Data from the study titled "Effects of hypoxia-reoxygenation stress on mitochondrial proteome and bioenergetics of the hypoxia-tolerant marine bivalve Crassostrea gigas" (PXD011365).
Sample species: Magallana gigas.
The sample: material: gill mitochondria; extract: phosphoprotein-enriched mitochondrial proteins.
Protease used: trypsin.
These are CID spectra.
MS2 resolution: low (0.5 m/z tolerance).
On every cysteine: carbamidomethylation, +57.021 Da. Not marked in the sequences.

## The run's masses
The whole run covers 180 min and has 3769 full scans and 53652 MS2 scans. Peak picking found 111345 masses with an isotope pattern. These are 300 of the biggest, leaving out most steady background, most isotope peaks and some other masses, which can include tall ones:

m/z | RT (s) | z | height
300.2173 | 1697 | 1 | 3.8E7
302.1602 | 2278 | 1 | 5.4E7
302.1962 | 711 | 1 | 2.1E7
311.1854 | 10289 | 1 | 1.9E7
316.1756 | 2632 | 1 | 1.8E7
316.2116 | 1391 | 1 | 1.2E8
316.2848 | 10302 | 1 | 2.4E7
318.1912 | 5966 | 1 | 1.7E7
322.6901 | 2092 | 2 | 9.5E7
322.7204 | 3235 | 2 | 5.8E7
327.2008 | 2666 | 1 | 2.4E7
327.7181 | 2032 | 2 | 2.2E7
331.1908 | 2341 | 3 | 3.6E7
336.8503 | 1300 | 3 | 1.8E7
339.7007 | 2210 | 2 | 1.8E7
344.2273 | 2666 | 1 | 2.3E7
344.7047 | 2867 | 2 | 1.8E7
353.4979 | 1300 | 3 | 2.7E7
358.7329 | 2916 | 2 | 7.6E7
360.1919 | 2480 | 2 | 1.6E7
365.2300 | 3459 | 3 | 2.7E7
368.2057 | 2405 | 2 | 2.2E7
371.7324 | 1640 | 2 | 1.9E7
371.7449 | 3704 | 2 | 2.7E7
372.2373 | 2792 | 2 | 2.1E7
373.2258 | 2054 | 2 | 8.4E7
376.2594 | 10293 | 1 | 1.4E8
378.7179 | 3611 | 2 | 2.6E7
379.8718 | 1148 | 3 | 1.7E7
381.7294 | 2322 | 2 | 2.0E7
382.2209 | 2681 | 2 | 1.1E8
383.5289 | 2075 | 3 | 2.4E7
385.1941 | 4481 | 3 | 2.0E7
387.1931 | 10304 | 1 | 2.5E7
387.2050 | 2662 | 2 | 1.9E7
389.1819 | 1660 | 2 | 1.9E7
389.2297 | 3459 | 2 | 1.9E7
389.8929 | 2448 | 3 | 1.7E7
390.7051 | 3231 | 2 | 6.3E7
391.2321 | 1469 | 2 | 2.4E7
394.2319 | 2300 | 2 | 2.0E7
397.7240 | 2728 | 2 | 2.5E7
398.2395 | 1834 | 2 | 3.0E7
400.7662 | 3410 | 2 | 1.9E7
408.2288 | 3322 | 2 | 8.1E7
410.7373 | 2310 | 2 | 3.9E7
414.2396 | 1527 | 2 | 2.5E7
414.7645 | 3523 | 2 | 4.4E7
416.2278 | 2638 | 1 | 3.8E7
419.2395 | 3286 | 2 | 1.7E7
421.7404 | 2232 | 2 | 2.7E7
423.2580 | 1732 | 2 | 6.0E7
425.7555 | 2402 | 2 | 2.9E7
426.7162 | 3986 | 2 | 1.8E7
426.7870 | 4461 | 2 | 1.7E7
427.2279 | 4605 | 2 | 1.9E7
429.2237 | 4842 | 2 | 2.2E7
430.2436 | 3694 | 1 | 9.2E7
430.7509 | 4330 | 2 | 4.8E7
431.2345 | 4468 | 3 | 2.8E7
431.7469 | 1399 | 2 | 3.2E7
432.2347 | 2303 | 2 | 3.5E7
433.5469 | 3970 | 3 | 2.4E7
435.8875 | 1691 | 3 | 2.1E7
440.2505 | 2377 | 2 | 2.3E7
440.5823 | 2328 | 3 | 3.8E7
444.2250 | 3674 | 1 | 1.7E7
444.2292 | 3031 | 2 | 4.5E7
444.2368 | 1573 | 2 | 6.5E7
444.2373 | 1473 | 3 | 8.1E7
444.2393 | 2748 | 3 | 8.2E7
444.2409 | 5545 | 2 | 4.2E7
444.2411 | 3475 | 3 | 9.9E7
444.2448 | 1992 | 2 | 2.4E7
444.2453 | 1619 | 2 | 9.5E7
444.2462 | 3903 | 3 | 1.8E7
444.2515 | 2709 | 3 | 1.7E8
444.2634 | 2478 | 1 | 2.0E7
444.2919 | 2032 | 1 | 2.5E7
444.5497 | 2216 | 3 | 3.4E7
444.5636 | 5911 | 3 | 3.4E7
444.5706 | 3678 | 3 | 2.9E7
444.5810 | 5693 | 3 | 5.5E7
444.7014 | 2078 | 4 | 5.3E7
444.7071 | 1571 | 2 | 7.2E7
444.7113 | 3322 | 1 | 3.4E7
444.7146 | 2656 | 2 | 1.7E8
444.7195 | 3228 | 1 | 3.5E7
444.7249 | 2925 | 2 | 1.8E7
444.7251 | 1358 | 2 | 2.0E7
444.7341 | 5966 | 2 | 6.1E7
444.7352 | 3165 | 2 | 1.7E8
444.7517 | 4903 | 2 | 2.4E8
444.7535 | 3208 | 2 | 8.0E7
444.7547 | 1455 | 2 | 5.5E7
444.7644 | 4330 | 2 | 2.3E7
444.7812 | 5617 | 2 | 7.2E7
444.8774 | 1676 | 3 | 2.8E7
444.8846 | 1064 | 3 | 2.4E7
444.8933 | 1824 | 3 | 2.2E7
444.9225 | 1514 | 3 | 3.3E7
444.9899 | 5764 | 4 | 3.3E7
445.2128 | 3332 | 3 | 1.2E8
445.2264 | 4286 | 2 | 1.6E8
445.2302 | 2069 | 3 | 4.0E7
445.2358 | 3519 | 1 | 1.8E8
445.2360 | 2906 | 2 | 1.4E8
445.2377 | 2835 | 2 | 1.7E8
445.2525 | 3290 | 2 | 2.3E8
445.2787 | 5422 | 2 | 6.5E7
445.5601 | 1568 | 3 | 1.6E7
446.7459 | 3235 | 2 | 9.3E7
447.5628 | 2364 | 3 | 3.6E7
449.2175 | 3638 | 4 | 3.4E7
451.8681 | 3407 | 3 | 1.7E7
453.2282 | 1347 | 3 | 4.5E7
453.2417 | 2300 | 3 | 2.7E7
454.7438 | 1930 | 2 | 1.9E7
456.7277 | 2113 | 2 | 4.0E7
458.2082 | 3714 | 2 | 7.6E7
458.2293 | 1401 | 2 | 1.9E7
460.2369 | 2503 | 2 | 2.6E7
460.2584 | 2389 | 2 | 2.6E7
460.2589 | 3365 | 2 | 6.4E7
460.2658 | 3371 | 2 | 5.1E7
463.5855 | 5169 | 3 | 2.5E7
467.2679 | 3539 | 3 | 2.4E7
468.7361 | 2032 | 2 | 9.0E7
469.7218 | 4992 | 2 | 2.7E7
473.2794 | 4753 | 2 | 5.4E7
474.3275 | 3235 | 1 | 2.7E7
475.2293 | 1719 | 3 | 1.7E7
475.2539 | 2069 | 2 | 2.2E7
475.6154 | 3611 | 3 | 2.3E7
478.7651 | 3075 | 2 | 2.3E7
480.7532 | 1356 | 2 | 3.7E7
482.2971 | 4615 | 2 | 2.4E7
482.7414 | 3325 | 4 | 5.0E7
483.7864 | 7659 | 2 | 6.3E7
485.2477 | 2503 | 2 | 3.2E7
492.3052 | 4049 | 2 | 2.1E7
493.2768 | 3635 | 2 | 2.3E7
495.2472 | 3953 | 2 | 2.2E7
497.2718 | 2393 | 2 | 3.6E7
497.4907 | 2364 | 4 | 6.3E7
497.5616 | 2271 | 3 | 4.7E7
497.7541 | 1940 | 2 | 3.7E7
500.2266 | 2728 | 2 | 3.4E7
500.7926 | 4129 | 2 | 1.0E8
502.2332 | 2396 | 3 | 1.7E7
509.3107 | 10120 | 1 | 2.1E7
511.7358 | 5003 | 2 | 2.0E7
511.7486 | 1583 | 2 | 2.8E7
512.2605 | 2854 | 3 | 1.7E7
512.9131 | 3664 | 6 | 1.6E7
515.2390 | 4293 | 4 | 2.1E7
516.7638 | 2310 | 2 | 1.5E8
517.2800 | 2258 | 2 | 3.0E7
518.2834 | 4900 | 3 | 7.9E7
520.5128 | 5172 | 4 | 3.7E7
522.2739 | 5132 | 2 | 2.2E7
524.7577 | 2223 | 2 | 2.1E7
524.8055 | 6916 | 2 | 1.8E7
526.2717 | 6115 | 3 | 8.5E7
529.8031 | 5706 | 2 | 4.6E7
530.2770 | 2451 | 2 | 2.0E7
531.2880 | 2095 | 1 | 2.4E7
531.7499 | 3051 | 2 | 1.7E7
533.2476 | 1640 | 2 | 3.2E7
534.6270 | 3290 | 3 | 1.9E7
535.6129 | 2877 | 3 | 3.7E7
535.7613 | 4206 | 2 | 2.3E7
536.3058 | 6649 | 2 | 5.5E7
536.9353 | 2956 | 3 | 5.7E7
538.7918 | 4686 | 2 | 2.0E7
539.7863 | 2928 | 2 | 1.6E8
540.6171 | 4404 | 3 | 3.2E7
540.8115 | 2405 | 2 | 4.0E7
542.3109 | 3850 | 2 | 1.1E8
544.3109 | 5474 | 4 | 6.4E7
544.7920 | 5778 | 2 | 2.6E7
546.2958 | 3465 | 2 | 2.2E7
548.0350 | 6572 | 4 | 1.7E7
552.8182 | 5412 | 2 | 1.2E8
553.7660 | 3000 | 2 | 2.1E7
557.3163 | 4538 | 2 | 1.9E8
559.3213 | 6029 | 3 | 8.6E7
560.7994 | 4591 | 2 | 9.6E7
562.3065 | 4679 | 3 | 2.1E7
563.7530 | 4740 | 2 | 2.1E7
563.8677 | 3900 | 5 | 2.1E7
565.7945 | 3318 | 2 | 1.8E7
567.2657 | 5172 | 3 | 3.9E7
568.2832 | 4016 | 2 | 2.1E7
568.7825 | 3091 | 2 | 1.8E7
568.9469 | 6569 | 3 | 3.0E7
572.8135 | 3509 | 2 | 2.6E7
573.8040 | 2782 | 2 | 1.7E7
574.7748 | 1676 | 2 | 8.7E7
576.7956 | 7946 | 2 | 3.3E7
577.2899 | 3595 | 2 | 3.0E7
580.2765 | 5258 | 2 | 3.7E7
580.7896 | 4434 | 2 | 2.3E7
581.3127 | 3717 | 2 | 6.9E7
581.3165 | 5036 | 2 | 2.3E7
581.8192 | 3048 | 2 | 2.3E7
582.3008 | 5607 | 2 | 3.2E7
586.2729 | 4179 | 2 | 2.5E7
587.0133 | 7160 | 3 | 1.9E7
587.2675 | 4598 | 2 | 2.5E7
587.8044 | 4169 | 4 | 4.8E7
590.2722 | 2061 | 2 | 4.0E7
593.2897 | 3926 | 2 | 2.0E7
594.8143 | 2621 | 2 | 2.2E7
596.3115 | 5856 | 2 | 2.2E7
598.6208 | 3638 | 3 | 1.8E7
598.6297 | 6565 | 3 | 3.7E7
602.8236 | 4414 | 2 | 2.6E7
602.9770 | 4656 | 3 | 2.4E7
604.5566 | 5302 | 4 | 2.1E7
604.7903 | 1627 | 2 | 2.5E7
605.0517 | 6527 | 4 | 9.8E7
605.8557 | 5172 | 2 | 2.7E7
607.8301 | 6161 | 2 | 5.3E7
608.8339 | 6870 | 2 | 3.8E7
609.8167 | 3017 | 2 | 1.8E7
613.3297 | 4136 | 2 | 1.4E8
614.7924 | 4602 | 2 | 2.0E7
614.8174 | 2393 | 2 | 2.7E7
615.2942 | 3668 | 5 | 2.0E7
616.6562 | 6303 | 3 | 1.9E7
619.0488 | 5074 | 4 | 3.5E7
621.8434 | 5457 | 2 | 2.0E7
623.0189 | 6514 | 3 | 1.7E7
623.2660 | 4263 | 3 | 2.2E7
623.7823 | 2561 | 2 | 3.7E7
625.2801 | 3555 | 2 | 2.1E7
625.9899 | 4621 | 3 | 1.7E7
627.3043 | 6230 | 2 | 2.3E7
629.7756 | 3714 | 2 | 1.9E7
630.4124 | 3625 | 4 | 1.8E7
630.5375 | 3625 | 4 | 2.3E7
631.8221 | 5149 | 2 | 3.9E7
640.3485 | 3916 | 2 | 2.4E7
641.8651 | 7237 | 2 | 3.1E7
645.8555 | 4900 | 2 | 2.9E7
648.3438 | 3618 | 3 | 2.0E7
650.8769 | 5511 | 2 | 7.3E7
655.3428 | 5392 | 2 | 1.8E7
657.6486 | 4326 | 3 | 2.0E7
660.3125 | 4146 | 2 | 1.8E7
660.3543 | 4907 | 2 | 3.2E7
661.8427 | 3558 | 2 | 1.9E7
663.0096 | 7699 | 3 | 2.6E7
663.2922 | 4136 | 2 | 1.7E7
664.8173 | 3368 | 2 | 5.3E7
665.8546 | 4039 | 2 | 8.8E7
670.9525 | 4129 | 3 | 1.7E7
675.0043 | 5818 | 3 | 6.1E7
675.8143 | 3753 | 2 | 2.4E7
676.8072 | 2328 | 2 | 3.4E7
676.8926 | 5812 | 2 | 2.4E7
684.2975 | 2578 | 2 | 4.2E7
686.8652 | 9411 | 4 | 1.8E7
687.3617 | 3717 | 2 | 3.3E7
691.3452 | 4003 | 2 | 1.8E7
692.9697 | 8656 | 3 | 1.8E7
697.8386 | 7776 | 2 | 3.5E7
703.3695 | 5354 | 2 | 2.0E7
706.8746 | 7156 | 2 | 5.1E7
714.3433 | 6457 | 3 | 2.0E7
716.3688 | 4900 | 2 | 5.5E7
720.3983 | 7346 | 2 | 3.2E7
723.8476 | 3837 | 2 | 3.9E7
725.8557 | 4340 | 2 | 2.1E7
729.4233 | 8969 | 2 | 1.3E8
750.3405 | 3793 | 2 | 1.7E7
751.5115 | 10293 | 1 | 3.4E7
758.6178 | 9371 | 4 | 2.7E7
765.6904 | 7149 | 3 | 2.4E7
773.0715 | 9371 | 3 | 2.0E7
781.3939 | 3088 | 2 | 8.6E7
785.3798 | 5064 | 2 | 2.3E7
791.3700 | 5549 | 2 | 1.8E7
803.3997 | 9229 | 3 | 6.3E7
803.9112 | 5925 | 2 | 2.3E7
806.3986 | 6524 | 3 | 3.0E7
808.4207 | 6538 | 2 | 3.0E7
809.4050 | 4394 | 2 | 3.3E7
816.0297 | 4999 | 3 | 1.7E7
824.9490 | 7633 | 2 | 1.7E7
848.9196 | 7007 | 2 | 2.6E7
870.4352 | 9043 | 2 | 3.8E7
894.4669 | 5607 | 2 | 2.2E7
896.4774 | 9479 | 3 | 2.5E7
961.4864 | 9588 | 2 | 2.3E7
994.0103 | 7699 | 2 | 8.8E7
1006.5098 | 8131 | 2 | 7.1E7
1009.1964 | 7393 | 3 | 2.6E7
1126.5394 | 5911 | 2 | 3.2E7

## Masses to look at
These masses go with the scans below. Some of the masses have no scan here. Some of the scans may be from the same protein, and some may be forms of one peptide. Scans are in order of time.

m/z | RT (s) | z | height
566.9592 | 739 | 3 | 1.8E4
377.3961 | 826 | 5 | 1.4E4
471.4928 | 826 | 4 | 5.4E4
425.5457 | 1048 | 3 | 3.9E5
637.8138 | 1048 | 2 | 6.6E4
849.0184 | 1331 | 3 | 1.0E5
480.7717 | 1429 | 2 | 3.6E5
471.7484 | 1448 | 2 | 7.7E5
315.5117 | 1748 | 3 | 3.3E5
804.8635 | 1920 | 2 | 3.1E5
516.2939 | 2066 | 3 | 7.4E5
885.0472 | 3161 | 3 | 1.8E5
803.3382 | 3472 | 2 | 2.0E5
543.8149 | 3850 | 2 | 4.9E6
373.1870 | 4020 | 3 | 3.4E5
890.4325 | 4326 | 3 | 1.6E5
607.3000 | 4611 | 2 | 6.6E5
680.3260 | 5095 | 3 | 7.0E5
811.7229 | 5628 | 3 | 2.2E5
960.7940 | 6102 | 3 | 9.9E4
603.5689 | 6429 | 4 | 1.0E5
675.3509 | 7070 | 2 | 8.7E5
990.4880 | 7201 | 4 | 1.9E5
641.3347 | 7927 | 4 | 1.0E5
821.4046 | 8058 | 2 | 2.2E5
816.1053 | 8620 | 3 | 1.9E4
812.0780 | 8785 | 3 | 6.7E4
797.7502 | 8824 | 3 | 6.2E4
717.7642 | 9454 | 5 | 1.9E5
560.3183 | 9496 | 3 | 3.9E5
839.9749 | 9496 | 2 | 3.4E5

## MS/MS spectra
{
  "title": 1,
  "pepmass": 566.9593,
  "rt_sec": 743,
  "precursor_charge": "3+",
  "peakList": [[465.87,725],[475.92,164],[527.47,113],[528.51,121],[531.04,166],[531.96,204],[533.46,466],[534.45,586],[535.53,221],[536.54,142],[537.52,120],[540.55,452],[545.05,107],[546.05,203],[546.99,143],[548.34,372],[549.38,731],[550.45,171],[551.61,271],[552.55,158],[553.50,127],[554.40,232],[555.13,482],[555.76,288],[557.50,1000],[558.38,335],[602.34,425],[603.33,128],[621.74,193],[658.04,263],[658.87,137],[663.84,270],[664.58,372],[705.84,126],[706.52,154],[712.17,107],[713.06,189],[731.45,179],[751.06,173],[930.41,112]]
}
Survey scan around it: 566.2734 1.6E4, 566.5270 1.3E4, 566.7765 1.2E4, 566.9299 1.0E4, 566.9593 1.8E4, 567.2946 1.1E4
Interpretation: TPIKQNTGQEPTEQK (confidence 90%)
Protein: Mitochondria-eating protein C-terminal domain-containing protein (A0A8W8KIX6, Magallana gigas)
Assignments: 533.46 (y14+++), 549.38 (b10++), 602.34 (y5), 603.33 (y5 iso1), 713.06 (b13++), 731.45 (y6), 751.06 (y13++)

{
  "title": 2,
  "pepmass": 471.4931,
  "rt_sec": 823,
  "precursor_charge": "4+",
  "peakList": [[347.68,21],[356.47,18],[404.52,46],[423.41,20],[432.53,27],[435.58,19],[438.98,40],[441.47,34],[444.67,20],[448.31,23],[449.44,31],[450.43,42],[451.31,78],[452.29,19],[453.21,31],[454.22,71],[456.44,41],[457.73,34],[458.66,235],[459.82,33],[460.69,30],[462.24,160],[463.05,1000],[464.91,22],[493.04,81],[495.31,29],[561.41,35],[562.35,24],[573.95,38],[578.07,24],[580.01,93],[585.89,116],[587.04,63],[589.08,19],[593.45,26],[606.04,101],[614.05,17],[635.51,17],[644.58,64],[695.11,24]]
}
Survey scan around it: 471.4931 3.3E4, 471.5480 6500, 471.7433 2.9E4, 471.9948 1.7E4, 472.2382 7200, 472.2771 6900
Interpretation: KNDHTDSTPPTKLETAK (confidence 99%)
Protein: Mitochondria-eating protein C-terminal domain-containing protein (A0A8W8KIX6, Magallana gigas)
Assignments: 448.31 (y4), 493.04 (y9++), 495.31 (b4), 561.41 (y5), 585.89 (y16+++)

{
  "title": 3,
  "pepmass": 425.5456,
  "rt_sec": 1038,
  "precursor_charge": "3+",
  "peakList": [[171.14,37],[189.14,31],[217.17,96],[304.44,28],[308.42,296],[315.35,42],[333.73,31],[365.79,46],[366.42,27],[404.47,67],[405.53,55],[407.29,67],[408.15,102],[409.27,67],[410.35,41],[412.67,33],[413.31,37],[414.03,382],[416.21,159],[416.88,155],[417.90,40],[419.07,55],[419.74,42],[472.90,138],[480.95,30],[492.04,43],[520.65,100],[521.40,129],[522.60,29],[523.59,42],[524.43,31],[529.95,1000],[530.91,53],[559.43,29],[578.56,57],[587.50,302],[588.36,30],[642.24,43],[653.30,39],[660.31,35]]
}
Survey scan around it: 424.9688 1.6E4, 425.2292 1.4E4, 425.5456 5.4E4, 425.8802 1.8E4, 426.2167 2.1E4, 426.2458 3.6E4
Interpretation: TDNTLDGKDAPK (confidence 99%)
Protein: Mitochondria-eating protein C-terminal domain-containing protein (A0A8W8KIX6, Magallana gigas)
Assignments: 189.14 (a2), 217.17 (b2), 308.42 (y6++), 315.35 (y3), 365.79 (y7++), 472.90 (y9++), 529.95 (y10++), 587.50 (y11++), 660.31 (b6)

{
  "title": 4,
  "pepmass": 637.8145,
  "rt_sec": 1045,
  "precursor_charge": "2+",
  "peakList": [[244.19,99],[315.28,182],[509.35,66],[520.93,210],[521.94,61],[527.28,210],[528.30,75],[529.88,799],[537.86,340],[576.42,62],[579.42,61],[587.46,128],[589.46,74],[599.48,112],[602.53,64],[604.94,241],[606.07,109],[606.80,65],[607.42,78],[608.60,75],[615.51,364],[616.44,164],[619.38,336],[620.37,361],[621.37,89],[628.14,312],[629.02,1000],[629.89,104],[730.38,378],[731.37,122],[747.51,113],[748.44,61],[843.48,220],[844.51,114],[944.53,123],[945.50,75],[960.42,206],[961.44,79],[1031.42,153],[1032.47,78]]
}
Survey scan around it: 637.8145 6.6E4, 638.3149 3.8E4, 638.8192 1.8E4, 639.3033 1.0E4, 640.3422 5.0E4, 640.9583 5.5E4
Same neutral mass as scan 3, in a different charge state and at about the same time. Shared peaks include that scan's y3, y10++ and y11++.
Interpretation: TDNTLDGKDAPK (confidence 99%)
Protein: Mitochondria-eating protein C-terminal domain-containing protein (A0A8W8KIX6, Magallana gigas)
Assignments: 244.19 (y2), 315.28 (y3), 520.93 (y10-H2O++), 527.28 (b5-H2O), 529.88 (y10++), 587.46 (y11++), 615.51 (y6), 616.44 (y6 iso1), 629.02 (parent-H2O++), 730.38 (y7), 731.37 (y7 iso1), 843.48 (y8), 844.51 (y8 iso1), 944.53 (y9), 945.50 (y9 iso1), 960.42 (b9), 961.44 (b9 iso1), 1031.42 (b10), 1032.47 (b10 iso1)

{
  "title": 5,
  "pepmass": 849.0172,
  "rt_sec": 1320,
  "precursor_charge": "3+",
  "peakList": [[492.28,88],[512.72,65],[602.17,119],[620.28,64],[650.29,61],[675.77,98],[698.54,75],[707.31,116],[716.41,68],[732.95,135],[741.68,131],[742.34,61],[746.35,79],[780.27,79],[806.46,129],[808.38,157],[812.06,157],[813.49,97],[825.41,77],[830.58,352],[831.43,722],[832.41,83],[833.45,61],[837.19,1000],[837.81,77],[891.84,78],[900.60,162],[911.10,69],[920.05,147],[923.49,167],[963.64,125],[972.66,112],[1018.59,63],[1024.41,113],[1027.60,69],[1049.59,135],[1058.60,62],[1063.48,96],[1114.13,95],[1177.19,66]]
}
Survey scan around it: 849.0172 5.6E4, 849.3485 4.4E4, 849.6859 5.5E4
Interpretation: ATQEGDGSSTENTDQTDTSQSTER (confidence 99%)
Protein: Mitochondria-eating protein C-terminal domain-containing protein (A0A8W8KIX6, Magallana gigas)
Assignments: 492.28 (y4), 512.72 (y9++), 602.17 (b6), 620.28 (y5), 675.77 (y12-H2O++), 707.31 (y6), 732.95 (y13-H2O++), 741.68 (y13++), 746.35 (b8), 806.46 (y14++), 808.38 (y7), 812.06 (b16++), 900.60 (y16++), 911.10 (b18-H2O++), 920.05 (b18++), 923.49 (y8), 963.64 (b19++ or y18-H2O++), 972.66 (y18++), 1018.59 (b20-H2O++), 1024.41 (y9), 1027.60 (b20++), 1049.59 (y20-H2O++), 1058.60 (y20++), 1063.48 (b11), 1114.13 (y21-H2O++), 1177.19 (b23-H2O++)

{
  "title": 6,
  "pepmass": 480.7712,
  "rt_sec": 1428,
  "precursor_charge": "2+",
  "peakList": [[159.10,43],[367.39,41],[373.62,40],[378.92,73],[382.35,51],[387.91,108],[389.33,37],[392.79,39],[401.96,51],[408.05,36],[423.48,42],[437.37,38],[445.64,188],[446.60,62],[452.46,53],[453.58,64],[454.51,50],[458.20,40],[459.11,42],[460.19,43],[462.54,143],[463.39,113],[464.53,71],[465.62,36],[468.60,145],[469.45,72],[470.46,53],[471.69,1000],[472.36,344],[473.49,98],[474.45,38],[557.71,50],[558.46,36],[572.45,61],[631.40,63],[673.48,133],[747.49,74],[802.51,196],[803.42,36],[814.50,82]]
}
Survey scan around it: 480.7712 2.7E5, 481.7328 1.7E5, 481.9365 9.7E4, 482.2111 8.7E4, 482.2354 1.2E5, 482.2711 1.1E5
Interpretation: SAETVQVVK (confidence 99%)
Protein: Uncharacterized protein (A0A8W8IS51, Magallana gigas)
Assignments: 159.10 (b2), 389.33 (b4), 401.96 (y7++), 437.37 (y8++), 471.69 (parent-H2O++), 572.45 (y5), 673.48 (y6), 802.51 (y7), 803.42 (y7 iso1), 814.50 (b8)

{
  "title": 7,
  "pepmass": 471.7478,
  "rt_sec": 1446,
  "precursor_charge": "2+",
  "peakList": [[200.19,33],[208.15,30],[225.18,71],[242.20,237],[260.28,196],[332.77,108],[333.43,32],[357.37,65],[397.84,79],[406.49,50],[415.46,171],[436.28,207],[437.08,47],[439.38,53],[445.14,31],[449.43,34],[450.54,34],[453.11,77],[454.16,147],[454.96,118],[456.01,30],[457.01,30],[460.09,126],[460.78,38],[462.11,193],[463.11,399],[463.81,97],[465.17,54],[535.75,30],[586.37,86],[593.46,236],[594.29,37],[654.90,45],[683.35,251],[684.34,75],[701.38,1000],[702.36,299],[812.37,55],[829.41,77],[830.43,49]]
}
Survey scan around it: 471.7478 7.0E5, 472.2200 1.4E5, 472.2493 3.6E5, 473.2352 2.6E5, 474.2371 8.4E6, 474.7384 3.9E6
Interpretation: IQDNPDLK (confidence 99%)
Protein: non-specific serine/threonine protein kinase (CGI_10014547, K1Q719, Magallana gigas)
Assignments: 225.18 (b2-NH3), 242.20 (b2), 260.28 (y2), 415.46 (y7++), 454.16 (b4-NH3), 463.11 (parent-H2O++), 586.37 (y5), 683.35 (b6), 701.38 (y6), 702.36 (y6 iso1), 812.37 (y7-NH3), 829.41 (y7), 830.43 (y7 iso1)

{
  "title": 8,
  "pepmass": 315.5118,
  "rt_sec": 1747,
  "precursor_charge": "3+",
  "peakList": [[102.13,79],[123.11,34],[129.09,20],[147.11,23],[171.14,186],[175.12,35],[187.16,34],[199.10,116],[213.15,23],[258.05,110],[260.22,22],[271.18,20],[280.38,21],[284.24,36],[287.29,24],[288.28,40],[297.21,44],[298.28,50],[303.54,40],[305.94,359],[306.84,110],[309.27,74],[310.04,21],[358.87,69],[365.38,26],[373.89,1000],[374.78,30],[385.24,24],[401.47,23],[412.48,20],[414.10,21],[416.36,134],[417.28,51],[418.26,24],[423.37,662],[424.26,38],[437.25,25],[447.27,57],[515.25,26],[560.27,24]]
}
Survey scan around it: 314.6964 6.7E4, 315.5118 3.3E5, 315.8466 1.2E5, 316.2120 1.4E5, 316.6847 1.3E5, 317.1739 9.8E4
Interpretation: none found

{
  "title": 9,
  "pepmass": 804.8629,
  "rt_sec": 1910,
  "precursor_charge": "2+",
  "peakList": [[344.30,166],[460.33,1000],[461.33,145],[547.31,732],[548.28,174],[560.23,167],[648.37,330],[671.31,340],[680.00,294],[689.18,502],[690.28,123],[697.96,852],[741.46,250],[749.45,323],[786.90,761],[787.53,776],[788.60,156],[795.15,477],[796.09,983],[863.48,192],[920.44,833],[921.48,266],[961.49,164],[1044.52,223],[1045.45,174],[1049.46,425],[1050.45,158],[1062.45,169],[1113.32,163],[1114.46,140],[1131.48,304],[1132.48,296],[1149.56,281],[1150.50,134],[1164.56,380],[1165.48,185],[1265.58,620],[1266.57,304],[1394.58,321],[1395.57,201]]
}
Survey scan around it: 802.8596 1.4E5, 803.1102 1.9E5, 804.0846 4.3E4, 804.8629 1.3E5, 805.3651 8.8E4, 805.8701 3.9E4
Interpretation: TLETDEGNTTSPTDK (confidence 99%)
Protein: Mitochondria-eating protein C-terminal domain-containing protein (A0A8W8KIX6, Magallana gigas)
Assignments: 344.30 (b3), 460.33 (y4), 461.33 (y4 iso1), 547.31 (y5), 548.28 (y5 iso1), 560.23 (b5), 648.37 (y6), 671.31 (b6-H2O), 697.96 (y13++), 749.45 (y7), 796.09 (parent-H2O++), 863.48 (y8), 920.44 (y9), 921.48 (y9 iso1), 961.49 (b9), 1044.52 (b10-H2O), 1049.46 (y10), 1050.45 (y10 iso1), 1062.45 (b10), 1131.48 (b11-H2O), 1149.56 (b11), 1150.50 (b11 iso1), 1164.56 (y11), 1165.48 (y11 iso1), 1265.58 (y12), 1266.57 (y12 iso1), 1394.58 (y13), 1395.57 (y13 iso1)

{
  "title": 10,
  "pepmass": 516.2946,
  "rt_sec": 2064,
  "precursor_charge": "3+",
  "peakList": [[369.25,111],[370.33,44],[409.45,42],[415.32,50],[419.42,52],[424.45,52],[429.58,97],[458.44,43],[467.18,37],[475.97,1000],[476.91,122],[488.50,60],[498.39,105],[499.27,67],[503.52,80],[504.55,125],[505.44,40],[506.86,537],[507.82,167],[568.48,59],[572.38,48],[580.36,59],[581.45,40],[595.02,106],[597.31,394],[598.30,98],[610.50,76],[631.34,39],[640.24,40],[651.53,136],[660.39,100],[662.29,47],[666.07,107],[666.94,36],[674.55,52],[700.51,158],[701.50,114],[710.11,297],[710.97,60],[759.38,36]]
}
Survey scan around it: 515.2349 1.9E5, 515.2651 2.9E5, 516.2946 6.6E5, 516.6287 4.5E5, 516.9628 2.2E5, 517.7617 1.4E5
Interpretation: KAQGPDLHQNVIVK (confidence 99%)
Protein: Mitochondria-eating protein C-terminal domain-containing protein (A0A8W8KIX6, Magallana gigas)
Assignments: 419.42 (y7++), 458.44 (y4), 475.97 (y8++), 572.38 (y5), 595.02 (b11++), 597.31 (b6), 598.30 (b6 iso1), 610.50 (y11++), 651.53 (b12++), 674.55 (y12++), 700.51 (y6), 710.11 (y13++)

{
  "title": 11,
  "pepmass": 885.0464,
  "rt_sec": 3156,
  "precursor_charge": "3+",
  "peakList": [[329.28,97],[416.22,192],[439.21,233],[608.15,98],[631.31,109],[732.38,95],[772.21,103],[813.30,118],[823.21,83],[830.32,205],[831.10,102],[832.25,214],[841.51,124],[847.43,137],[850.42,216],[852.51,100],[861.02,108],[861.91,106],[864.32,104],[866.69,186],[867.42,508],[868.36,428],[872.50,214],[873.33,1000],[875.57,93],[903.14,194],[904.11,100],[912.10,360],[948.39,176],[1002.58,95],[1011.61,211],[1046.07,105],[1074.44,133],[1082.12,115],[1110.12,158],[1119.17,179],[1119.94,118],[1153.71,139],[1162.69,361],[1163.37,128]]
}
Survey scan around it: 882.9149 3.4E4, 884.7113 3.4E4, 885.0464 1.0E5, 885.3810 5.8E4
Interpretation: QTNQGGDEPFTEN[Deamidated]TGQTDTSQSPGR (confidence 35%); else QTNQGGDEPFTENTGQ[Deamidated]TDTSQSPGR (confidence 15%); else QTN[Deamidated]QGGDEPFTENTGQTDTSQSPGR (confidence 15%); else QTNQGGDEPFTENTGQTDTSQSPGR via the M+1 peak (confidence 10%); else anything else (confidence 25%)
Protein: a variant or close relative of Mitochondria-eating protein C-terminal domain-containing protein (A0A8W8KIX6, Magallana gigas), if the peptide is right
Assignments for the first candidate: 329.28 (y3), 416.22 (y4), 631.31 (y6), 732.38 (y7), 813.30 (b8-NH3), 830.32 (b8), 847.43 (y8), 864.32 (y16++), 912.10 (y17++), 948.39 (y9), 1074.44 (b10), 1162.69 (b22++)

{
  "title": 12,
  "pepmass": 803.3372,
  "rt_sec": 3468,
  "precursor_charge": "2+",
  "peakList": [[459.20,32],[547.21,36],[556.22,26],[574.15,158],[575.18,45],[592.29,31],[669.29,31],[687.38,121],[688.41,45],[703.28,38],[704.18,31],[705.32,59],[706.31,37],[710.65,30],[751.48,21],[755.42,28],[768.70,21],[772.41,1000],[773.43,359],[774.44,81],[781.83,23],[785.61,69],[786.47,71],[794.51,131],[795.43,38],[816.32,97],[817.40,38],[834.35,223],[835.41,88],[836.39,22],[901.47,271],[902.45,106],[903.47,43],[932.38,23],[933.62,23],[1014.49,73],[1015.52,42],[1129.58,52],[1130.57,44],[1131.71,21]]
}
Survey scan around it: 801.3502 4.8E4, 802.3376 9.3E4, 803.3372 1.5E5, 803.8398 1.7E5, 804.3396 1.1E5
Interpretation: ESEMDLEPQNEER (confidence 90%)
Protein: Mitochondria-eating protein C-terminal domain-containing protein (A0A8W8KIX6, Magallana gigas)
Assignments: 459.20 (b4-H2O), 547.21 (y4), 574.15 (b5-H2O), 592.29 (b5), 687.38 (b6-H2O), 688.41 (b6-H2O iso1), 705.32 (b6), 755.42 (y6-NH3), 772.41 (y6), 773.43 (y6 iso1), 794.51 (parent-H2O++), 816.32 (b7-H2O), 817.40 (b7-H2O iso1), 834.35 (b7), 835.41 (b7 iso1), 901.47 (y7), 902.45 (y7 iso1), 1014.49 (y8), 1015.52 (y8 iso1), 1129.58 (y9), 1130.57 (y9 iso1)

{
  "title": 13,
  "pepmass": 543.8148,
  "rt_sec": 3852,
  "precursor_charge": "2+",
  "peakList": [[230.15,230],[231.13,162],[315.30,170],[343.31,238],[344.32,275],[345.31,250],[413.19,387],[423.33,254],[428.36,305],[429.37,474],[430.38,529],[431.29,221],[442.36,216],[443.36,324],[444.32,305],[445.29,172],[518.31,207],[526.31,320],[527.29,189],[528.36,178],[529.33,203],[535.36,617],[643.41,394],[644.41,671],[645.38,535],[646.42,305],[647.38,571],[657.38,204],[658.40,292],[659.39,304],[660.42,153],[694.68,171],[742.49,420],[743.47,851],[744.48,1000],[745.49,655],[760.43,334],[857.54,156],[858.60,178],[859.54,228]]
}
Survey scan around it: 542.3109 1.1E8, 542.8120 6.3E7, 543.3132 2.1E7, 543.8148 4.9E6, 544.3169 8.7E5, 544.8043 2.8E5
Interpretation: none found

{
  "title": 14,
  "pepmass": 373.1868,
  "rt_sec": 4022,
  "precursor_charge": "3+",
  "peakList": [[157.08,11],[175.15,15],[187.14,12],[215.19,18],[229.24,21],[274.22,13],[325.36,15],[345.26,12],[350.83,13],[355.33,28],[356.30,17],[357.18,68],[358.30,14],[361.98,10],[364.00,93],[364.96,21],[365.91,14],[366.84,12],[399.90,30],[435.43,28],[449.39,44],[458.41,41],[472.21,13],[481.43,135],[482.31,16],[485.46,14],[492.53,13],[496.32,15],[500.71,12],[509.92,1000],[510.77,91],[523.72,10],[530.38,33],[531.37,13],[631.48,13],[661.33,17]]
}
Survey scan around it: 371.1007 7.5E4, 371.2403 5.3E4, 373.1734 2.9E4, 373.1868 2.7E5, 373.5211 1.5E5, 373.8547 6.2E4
Interpretation: VGYHGYFFK (confidence 98%)
Protein: DnaJ-like protein subfamily C member 30 (CGI_10000691, K1QH24, Magallana gigas)
Assignments: 229.24 (b4++), 399.90 (y6++), 481.43 (y7++), 509.92 (y8++)

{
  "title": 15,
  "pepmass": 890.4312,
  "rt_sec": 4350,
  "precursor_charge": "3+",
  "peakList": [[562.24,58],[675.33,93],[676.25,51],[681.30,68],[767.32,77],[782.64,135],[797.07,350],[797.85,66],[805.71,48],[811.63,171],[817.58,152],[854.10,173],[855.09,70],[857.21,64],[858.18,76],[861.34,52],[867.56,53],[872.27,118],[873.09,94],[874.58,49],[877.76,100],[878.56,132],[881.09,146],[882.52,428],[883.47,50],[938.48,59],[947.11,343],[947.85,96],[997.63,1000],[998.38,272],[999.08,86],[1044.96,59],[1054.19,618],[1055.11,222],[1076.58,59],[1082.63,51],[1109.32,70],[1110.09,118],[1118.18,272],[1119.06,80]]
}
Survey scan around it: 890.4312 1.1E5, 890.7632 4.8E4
Interpretation: FASQQLTEGNPNIADLSDTHRPTR via the M+1 peak (confidence 35%); else FASQ[Deamidated]QLTEGNPNIADLSDTHRPTR (confidence 15%); else FASQQLTEGN[Deamidated]PNIADLSDTHRPTR (confidence 5%); else FASQQ[Deamidated]LTEGNPNIADLSDTHRPTR (confidence 5%); else anything else (confidence 40%)
Protein: Mitochondria-eating protein C-terminal domain-containing protein (A0A8W8KIX6, Magallana gigas), if the peptide is right
Assignments for the first candidate: 562.24 (b5), 675.33 (b6), 676.25 (b6 iso1), 767.32 (y6), 797.07 (y14++), 817.58 (y22+++), 854.10 (y15++), 882.52 (y7 or y16++), 947.11 (y17++), 997.63 (y18++), 1054.19 (y19++), 1076.58 (b10), 1082.63 (y9), 1118.18 (y20++)

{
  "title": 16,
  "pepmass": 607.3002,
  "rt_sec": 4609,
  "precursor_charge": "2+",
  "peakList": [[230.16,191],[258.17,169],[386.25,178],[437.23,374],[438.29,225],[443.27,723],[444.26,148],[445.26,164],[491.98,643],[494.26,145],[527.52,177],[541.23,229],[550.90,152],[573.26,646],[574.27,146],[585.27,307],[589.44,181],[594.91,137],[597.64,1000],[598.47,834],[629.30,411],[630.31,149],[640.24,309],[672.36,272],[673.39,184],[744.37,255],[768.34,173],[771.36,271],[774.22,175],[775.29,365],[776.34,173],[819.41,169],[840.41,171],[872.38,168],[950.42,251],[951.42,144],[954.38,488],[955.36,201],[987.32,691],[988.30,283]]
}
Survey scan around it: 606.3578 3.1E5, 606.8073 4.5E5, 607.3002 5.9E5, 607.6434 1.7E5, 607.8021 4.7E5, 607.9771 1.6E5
Interpretation: LLDQDWGPNR (confidence 99%)
Protein: Mitochondria-eating protein C-terminal domain-containing protein (A0A8W8KIX6, Magallana gigas)
Assignments: 386.25 (y3), 443.27 (y4), 444.26 (y4 iso1), 494.26 (y8++), 550.90 (y9++), 585.27 (b5), 629.30 (y5), 630.31 (y5 iso1), 744.37 (y6), 771.36 (b6), 872.38 (y7), 987.32 (y8), 988.30 (y8 iso1)

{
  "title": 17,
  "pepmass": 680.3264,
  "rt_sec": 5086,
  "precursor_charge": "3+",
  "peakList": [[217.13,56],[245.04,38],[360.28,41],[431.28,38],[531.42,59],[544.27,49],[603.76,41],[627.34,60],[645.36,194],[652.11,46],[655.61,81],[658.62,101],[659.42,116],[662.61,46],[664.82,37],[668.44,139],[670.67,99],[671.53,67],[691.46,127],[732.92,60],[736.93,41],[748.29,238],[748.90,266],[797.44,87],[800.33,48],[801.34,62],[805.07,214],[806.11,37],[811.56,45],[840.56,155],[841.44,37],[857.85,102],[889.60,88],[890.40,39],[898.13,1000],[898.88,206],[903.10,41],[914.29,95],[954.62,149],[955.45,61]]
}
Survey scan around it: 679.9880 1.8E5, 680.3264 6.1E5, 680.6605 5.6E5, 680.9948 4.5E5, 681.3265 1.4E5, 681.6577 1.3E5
Interpretation: MLDALNGADNKVECAYVR (confidence 99%)
Protein: a variant or close relative of Malate dehydrogenase, mitochondrial (A0A8W8K8K1, Magallana gigas)
Assignments: 217.13 (a2), 245.04 (b2), 360.28 (b3), 431.28 (b4), 544.27 (b5), 627.34 (y10++), 658.62 (b6), 668.44 (y5), 691.46 (y12++), 748.29 (y13++), 797.44 (y6), 805.07 (y14++), 840.56 (y15++), 898.13 (y16++), 954.62 (y17++)

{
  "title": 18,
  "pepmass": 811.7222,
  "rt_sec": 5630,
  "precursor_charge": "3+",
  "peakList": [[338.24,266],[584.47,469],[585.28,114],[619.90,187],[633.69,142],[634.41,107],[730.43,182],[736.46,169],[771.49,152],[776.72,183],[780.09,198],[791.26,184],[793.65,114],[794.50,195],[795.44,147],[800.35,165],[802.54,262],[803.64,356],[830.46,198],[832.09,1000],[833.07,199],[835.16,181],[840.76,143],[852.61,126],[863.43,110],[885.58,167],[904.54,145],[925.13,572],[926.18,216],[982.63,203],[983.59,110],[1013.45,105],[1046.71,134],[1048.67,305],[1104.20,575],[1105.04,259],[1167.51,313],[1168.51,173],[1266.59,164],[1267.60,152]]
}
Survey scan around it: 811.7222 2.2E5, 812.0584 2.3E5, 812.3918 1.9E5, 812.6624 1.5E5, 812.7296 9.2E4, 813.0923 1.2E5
Interpretation: LLDQDWGPNRAPGPSVYNDYR (confidence 99%)
Protein: Mitochondria-eating protein C-terminal domain-containing protein (A0A8W8KIX6, Magallana gigas)
Assignments: 338.24 (y2), 584.47 (y10++), 619.90 (y11++), 633.69 (b11++), 730.43 (y5), 736.46 (y19+++), 771.49 (b6), 800.35 (a7), 803.64 (y14++), 832.09 (y15++), 852.61 (b16++), 925.13 (y16++), 1013.45 (y8), 1046.71 (y18++), 1048.67 (b19++), 1104.20 (y19++), 1167.51 (y10), 1168.51 (y10 iso1), 1266.59 (b11), 1267.60 (b11 iso1)

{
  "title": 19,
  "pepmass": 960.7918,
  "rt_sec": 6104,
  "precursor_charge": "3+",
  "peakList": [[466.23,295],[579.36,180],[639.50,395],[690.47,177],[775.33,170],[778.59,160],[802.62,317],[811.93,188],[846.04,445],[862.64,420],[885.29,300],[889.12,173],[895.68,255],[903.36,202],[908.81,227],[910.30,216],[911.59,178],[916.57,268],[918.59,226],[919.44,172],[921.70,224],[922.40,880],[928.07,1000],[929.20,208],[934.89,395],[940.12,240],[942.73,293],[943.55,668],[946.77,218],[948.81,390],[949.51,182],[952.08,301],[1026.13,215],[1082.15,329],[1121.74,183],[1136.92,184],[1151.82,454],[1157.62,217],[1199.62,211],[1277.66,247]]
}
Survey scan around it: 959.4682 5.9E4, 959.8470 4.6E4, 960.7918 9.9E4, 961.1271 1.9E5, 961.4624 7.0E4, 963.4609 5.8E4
Interpretation: ATSNQQAELTITDETPMEQNVIYQR (confidence 90%)
Protein: Mitochondria-eating protein C-terminal domain-containing protein (A0A8W8KIX6, Magallana gigas)
Assignments: 466.23 (y3), 579.36 (y4), 639.50 (y10++), 802.62 (b15++), 811.93 (y13++), 862.64 (y14++), 916.57 (b17++), 943.55 (b9), 1026.13 (y17++), 1151.82 (b21++), 1157.62 (b11), 1277.66 (y10)

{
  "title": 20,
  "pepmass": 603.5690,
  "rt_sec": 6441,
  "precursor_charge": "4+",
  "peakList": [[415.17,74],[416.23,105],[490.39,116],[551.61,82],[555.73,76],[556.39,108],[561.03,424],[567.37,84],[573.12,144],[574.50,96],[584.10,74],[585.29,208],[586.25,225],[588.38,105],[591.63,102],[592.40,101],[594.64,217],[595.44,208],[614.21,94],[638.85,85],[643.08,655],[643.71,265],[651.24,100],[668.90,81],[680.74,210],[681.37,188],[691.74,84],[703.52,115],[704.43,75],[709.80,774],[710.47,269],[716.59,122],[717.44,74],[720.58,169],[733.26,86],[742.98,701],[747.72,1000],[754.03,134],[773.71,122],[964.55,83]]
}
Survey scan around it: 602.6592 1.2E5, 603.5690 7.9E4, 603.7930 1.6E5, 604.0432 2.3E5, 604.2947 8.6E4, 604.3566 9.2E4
Interpretation: unknown

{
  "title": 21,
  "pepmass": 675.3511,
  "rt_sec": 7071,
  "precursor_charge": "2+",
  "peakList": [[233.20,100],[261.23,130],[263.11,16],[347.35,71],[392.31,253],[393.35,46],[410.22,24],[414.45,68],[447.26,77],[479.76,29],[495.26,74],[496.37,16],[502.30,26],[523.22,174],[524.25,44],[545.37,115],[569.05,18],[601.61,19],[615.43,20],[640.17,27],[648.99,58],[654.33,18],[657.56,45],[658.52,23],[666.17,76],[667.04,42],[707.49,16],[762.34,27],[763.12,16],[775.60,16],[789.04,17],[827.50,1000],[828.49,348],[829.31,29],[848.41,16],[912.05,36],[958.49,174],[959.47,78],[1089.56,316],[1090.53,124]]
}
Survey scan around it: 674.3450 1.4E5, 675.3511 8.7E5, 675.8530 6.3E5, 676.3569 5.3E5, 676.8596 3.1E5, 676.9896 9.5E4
Interpretation: FIMMPDINQLK (confidence 99%)
Protein: Uncharacterized protein (CGI_10027535, K1QGK8, Magallana gigas)
Assignments: 233.20 (a2), 261.23 (b2), 392.31 (b3), 393.35 (b3 iso1), 414.45 (y7++), 479.76 (y8++), 495.26 (a4), 502.30 (y4), 523.22 (b4), 524.25 (b4 iso1), 545.37 (y9++), 615.43 (y5), 827.50 (y7), 828.49 (y7 iso1), 848.41 (b7), 958.49 (y8), 959.47 (y8 iso1), 1089.56 (y9), 1090.53 (b9)

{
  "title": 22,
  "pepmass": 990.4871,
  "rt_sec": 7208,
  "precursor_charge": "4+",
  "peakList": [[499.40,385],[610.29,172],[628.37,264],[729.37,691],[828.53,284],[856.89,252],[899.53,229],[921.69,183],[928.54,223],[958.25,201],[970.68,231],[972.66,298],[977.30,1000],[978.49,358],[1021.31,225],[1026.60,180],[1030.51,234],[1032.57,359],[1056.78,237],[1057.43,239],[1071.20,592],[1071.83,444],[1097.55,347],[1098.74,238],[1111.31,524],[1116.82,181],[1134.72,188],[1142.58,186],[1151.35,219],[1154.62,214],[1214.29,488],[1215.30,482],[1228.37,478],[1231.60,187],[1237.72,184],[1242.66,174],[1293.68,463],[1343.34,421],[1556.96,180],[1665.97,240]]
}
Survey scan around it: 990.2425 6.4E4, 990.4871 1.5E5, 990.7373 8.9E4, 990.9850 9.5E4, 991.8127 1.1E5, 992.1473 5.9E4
Interpretation: EKPDATPTPSVESVASEASSAASTATLVNETTVTEPSPAK via the M+1 peak (confidence 85%); else anything else (confidence 15%)
Protein: non-specific serine/threonine protein kinase (CGI_10014547, K1Q719, Magallana gigas)
Assignments: 499.40 (y5), 610.29 (y6-H2O), 628.37 (y6), 729.37 (y7), 828.53 (y8), 1021.31 (b21++), 1030.51 (y10), 1057.43 (b22++), 1151.35 (b24++), 1228.37 (b26-H2O++), 1293.68 (b27++), 1343.34 (b28++), 1556.96 (b32-H2O++), 1665.97 (b34++)

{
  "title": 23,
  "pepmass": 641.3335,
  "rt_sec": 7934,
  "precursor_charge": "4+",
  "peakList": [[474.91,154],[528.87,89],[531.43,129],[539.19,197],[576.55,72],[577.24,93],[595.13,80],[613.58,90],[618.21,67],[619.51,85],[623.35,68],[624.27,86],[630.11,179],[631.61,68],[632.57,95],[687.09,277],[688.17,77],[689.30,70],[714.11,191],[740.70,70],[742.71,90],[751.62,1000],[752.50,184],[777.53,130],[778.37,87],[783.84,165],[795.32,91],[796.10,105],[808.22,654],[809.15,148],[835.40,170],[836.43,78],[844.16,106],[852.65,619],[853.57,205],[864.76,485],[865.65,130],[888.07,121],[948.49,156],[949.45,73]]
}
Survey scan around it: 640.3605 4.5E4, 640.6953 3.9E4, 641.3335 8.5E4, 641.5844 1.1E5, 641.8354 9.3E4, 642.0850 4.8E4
Interpretation: TIEYEAQLIENAMPELQSNIKK (confidence 90%)
Protein: Malate dehydrogenase, mitochondrial (A0A8W8K8K1, Magallana gigas)
Assignments: 528.87 (y9++), 539.19 (y14+++), 618.21 (b5-H2O), 619.51 (y16+++), 630.11 (y11++), 687.09 (y12++), 740.70 (y19+++), 751.62 (y13++), 808.22 (y14++), 835.40 (b7), 836.43 (b7 iso1), 864.76 (y15++), 948.49 (b8), 949.45 (b8 iso1)

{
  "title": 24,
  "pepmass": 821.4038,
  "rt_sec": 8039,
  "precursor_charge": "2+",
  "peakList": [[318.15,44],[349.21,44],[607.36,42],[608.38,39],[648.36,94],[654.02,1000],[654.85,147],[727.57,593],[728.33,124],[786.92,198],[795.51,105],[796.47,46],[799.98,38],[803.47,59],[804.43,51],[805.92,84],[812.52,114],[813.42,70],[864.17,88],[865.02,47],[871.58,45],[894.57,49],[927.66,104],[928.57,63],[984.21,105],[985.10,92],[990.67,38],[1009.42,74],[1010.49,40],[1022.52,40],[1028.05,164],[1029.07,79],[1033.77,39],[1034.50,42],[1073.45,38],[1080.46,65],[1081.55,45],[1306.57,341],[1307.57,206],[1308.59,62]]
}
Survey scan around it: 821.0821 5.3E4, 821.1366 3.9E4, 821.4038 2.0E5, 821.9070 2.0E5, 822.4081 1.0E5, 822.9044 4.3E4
Interpretation: STFPEADVFSLVDSK (confidence 99%)
Protein: Mitochondria-eating protein C-terminal domain-containing protein (A0A8W8KIX6, Magallana gigas)
Assignments: 318.15 (b3-H2O), 349.21 (y3), 648.36 (y6), 654.02 (y12++), 727.57 (y13++), 795.51 (y7), 796.47 (y7 iso1), 812.52 (parent-H2O++), 894.57 (y8), 1009.42 (y9), 1010.49 (y9 iso1), 1080.46 (y10), 1306.57 (y12), 1307.57 (y12 iso1)

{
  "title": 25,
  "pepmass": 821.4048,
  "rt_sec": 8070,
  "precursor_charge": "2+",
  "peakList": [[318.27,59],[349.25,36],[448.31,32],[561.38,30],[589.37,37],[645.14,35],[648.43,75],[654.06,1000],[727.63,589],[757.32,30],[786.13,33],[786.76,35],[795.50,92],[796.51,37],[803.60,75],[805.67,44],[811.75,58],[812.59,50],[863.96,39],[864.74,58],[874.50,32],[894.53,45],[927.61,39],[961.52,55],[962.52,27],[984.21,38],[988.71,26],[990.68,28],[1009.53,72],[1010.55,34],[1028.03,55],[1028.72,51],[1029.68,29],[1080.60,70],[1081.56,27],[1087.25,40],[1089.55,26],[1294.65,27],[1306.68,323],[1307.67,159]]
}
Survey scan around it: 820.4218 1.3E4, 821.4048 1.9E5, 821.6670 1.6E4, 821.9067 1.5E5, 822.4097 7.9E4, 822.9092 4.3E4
Same precursor as scan 24. Recurring here: that scan's y6, y7, y8, y9, y10, y12, y12++ and y13++.
Interpretation: STFPEADVFSLVDSK (confidence 99%)
Protein: Mitochondria-eating protein C-terminal domain-containing protein (A0A8W8KIX6, Magallana gigas)
Assignments: 318.27 (b3-H2O), 349.25 (y3), 448.31 (y4), 561.38 (y5), 648.43 (y6), 654.06 (y12++), 727.63 (y13++), 795.50 (y7), 796.51 (y7 iso1), 894.53 (y8), 1009.53 (y9), 1010.55 (y9 iso1), 1080.60 (y10), 1081.56 (b10), 1306.68 (y12), 1307.67 (y12 iso1)

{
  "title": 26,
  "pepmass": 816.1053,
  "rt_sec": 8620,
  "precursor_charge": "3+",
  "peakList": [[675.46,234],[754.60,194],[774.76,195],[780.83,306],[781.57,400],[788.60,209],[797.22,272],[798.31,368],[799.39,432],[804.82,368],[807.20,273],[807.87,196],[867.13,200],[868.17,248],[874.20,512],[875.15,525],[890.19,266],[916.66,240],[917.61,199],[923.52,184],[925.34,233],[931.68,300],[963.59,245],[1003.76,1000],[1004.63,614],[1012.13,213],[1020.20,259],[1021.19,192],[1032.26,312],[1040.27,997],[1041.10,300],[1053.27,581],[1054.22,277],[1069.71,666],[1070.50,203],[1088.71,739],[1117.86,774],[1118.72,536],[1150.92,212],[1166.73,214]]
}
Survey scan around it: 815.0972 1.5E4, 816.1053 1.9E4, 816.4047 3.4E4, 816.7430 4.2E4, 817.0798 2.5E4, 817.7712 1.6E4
Interpretation: unassigned

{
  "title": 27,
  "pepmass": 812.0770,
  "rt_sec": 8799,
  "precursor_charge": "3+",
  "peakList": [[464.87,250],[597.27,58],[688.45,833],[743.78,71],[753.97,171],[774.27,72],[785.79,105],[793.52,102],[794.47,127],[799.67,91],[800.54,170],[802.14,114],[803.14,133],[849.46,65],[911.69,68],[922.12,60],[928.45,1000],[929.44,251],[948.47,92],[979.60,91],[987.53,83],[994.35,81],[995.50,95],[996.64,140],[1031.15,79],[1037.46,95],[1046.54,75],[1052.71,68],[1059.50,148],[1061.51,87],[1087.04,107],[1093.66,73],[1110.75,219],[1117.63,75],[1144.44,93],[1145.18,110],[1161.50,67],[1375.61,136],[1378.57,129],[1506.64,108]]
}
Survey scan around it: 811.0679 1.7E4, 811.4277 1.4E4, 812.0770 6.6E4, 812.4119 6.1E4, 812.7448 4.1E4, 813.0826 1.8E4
Against scan 23, this peptide measures about 128.10 Da lighter. Shared peaks include that scan's b8. Moved by the same mass, divided by the ion's charge: that scan's y9++ to 464.87 (y8++ here), y14++ to 743.78 (y13++ here), y15++ to 800.54 (y14++ here).
Interpretation: TIEYEAQLIENAMPELQSNIK (confidence 90%)
Protein: Malate dehydrogenase, mitochondrial (A0A8W8K8K1, Magallana gigas)
Assignments: 464.87 (y8++), 688.45 (b12++), 743.78 (y13++), 753.97 (b13++), 793.52 (b14-H2O++), 800.54 (y14++), 928.45 (y8), 929.44 (y8 iso1), 948.47 (b8), 987.53 (b17++), 1031.15 (b18++), 1037.46 (y18-NH3++ or y18-H2O++), 1059.50 (y9), 1061.51 (b9), 1110.75 (y19++), 1144.44 (b20++), 1375.61 (b12), 1506.64 (b13)

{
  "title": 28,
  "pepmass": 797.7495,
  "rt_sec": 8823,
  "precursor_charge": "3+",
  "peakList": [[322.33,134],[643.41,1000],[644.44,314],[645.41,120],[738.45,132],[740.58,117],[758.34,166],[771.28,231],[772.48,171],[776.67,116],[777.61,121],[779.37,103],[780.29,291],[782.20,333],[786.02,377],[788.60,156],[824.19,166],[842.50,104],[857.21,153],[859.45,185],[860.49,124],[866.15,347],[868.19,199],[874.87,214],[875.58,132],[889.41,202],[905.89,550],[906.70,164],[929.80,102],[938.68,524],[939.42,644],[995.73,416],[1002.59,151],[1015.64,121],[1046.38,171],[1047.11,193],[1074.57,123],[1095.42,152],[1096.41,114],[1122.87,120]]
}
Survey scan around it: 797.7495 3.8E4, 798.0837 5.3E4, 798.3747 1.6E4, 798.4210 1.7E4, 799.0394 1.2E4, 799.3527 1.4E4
Interpretation: EAVSEFIILTTLSQSEPPSSQK (confidence 99%)
Protein: Mitochondria-eating protein C-terminal domain-containing protein (A0A8W8KIX6, Magallana gigas)
Assignments: 322.33 (y6++), 643.41 (y6), 644.44 (y6 iso1), 842.50 (y8-NH3), 859.45 (y8), 860.49 (y8 iso1), 866.15 (b16-H2O++), 874.87 (b16++), 889.41 (b8), 938.68 (y17++), 1002.59 (b9), 1015.64 (b19++), 1074.57 (y10)

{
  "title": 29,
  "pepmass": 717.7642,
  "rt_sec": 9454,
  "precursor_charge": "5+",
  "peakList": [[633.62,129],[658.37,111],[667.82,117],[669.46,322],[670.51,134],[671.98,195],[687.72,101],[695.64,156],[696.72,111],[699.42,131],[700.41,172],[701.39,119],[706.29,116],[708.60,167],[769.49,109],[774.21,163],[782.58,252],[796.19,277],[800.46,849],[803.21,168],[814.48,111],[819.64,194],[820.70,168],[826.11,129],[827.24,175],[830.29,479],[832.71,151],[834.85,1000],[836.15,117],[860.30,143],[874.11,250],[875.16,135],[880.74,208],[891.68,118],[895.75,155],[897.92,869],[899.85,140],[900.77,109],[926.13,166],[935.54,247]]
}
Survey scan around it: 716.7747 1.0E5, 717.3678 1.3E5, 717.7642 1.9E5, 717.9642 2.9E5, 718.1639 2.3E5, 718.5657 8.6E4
Interpretation: IHHPDVSDSEDSKLQFHLIADAYAILGNVHSR (confidence 90%)
Protein: DnaJ-like protein subfamily C member 30 (CGI_10000691, K1QH24, Magallana gigas)
Assignments: 669.46 (y6), 670.51 (y6 iso1), 699.42 (b6), 782.58 (y7), 895.75 (y8 or y24+++), 897.92 (b24+++)

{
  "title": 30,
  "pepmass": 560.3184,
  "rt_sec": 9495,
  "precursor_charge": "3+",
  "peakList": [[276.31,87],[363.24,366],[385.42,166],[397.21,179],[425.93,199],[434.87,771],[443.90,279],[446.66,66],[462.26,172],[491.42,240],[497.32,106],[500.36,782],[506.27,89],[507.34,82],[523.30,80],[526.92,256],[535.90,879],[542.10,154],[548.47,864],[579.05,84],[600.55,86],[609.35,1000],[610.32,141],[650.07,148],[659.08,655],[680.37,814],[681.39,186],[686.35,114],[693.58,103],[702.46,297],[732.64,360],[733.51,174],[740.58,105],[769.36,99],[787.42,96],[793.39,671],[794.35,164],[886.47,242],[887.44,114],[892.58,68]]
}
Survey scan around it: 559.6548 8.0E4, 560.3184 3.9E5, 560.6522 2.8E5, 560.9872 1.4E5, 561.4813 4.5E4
Interpretation: QAPLLYTVIAFVSEK (confidence 99%)
Protein: Mitochondria-eating protein C-terminal domain-containing protein (A0A8W8KIX6, Magallana gigas)
Assignments: 363.24 (y3), 385.42 (b7-H2O++), 397.21 (y7++), 434.87 (b8-H2O++), 443.90 (b8++), 446.66 (y8++), 462.26 (y4), 491.42 (b9-H2O++), 497.32 (y9++), 500.36 (b9++), 506.27 (b5-NH3), 523.30 (b5), 526.92 (b10-H2O++), 535.90 (b10++), 579.05 (y10++), 600.55 (b11-H2O++), 609.35 (y5), 610.32 (y5 iso1), 650.07 (b12-H2O++), 659.08 (b12++), 680.37 (y6), 681.39 (y6 iso1), 686.35 (b6), 693.58 (b13-H2O++), 702.46 (b13++), 740.58 (y13++), 787.42 (b7), 793.39 (y7), 794.35 (y7 iso1), 886.47 (b8), 887.44 (b8 iso1), 892.58 (y8)

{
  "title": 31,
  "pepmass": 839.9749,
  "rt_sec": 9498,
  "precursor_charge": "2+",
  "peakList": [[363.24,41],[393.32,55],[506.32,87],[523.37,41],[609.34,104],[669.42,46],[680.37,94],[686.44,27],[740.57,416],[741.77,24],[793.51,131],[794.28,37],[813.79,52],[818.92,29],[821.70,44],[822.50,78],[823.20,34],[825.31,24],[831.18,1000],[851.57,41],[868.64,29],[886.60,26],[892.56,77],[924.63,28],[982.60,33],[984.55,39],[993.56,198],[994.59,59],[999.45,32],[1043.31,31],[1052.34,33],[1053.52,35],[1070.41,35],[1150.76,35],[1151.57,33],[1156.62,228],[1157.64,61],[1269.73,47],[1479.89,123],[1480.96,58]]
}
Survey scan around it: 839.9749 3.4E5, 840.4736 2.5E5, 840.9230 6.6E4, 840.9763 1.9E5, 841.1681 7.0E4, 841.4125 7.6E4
Same neutral mass as scan 30, in a different charge state and at about the same time. Recurring here: that scan's b6, b8, y3, y5, y6, y7, y8 and y13++.
Interpretation: QAPLLYTVIAFVSEK (confidence 99%)
Protein: Mitochondria-eating protein C-terminal domain-containing protein (A0A8W8KIX6, Magallana gigas)
Assignments: 363.24 (y3), 393.32 (b4-NH3), 506.32 (b5-NH3), 523.37 (b5), 609.34 (y5), 669.42 (b6-NH3), 680.37 (y6), 686.44 (b6), 740.57 (y13++), 793.51 (y7), 831.18 (parent-H2O++), 868.64 (b8-H2O), 886.60 (b8), 892.56 (y8), 982.60 (b9-NH3), 993.56 (y9), 994.59 (y9 iso1), 1156.62 (y10), 1157.64 (y10 iso1), 1269.73 (y11), 1479.89 (y13), 1480.96 (y13 iso1)

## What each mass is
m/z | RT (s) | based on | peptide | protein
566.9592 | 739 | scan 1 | TPIKQNTGQEPTEQK | Mitochondria-eating protein C-terminal domain-containing protein (A0A8W8KIX6)
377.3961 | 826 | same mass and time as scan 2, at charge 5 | KNDHTDSTPPTKLETAK | Mitochondria-eating protein C-terminal domain-containing protein (A0A8W8KIX6)
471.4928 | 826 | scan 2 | KNDHTDSTPPTKLETAK | Mitochondria-eating protein C-terminal domain-containing protein (A0A8W8KIX6)
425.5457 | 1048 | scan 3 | TDNTLDGKDAPK | Mitochondria-eating protein C-terminal domain-containing protein (A0A8W8KIX6)
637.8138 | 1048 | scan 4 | TDNTLDGKDAPK | Mitochondria-eating protein C-terminal domain-containing protein (A0A8W8KIX6)
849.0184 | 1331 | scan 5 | ATQEGDGSSTENTDQTDTSQSTER | Mitochondria-eating protein C-terminal domain-containing protein (A0A8W8KIX6)
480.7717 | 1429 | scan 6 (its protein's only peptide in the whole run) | SAETVQVVK | Uncharacterized protein (A0A8W8IS51) (rests on one peptide)
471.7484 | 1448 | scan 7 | IQDNPDLK | non-specific serine/threonine protein kinase (K1Q719)
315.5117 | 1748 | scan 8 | not assigned | -
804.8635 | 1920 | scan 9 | TLETDEGNTTSPTDK | Mitochondria-eating protein C-terminal domain-containing protein (A0A8W8KIX6)
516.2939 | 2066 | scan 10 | KAQGPDLHQNVIVK | Mitochondria-eating protein C-terminal domain-containing protein (A0A8W8KIX6)
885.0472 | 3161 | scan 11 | QTNQGGDEPFTEN[Deamidated]TGQTDTSQSPGR (only a guess) | a variant or close relative of Mitochondria-eating protein C-terminal domain-containing protein (A0A8W8KIX6), if the peptide is right
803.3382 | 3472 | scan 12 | ESEMDLEPQNEER | Mitochondria-eating protein C-terminal domain-containing protein (A0A8W8KIX6)
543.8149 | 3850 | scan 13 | not assigned | -
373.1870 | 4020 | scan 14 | VGYHGYFFK | DnaJ-like protein subfamily C member 30 (K1QH24)
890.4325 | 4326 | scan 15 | FASQQLTEGNPNIADLSDTHRPTR via the M+1 peak (only a guess) | Mitochondria-eating protein C-terminal domain-containing protein (A0A8W8KIX6), if the peptide is right
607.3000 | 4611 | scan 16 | LLDQDWGPNR | Mitochondria-eating protein C-terminal domain-containing protein (A0A8W8KIX6)
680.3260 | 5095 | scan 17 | MLDALNGADNKVECAYVR | a variant or close relative of Malate dehydrogenase, mitochondrial (A0A8W8K8K1)
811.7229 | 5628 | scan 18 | LLDQDWGPNRAPGPSVYNDYR | Mitochondria-eating protein C-terminal domain-containing protein (A0A8W8KIX6)
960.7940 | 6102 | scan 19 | ATSNQQAELTITDETPMEQNVIYQR | Mitochondria-eating protein C-terminal domain-containing protein (A0A8W8KIX6)
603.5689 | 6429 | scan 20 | not assigned | -
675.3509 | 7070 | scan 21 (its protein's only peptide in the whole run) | FIMMPDINQLK | Uncharacterized protein (K1QGK8) (rests on one peptide)
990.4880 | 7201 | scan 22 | EKPDATPTPSVESVASEASSAASTATLVNETTVTEPSPAK via the M+1 peak | non-specific serine/threonine protein kinase (K1Q719)
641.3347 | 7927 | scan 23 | TIEYEAQLIENAMPELQSNIKK | Malate dehydrogenase, mitochondrial (A0A8W8K8K1)
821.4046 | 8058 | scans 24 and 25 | STFPEADVFSLVDSK | Mitochondria-eating protein C-terminal domain-containing protein (A0A8W8KIX6)
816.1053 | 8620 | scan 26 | not assigned | -
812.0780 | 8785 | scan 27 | TIEYEAQLIENAMPELQSNIK | Malate dehydrogenase, mitochondrial (A0A8W8K8K1)
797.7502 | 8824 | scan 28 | EAVSEFIILTTLSQSEPPSSQK | Mitochondria-eating protein C-terminal domain-containing protein (A0A8W8KIX6)
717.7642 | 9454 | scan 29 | IHHPDVSDSEDSKLQFHLIADAYAILGNVHSR | DnaJ-like protein subfamily C member 30 (K1QH24)
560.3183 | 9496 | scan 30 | QAPLLYTVIAFVSEK | Mitochondria-eating protein C-terminal domain-containing protein (A0A8W8KIX6)
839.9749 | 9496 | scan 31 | QAPLLYTVIAFVSEK | Mitochondria-eating protein C-terminal domain-containing protein (A0A8W8KIX6)

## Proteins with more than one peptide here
- Scans 1, 2, 3, 4, 5, 9, 10, 12, 16, 18, 19, 24, 25, 28, 30 and 31: 13 peptides of Mitochondria-eating protein C-terminal domain-containing protein (A0A8W8KIX6, Magallana gigas). These scans cover residues 16-39, 145-159, 220-236, 271-295, 300-312, 441-455, 464-485, 512-532, 543-557, 611-624, 758-769 and 867-881 of its 1138 residues. Scans 11 and 15 may belong here too.
- Scans 7 and 22: 2 peptides of non-specific serine/threonine protein kinase (CGI_10014547, K1Q719, Magallana gigas). These scans cover residues 392-431 and 516-523 of its 561 residues.
- Scans 14 and 29: 2 peptides of DnaJ-like protein subfamily C member 30 (CGI_10000691, K1QH24, Magallana gigas). These scans cover residues 51-82 and 198-206 of its 229 residues.
- Scans 17, 23 and 27: 3 peptides of Malate dehydrogenase, mitochondrial (A0A8W8K8K1, Magallana gigas) or of its close relatives.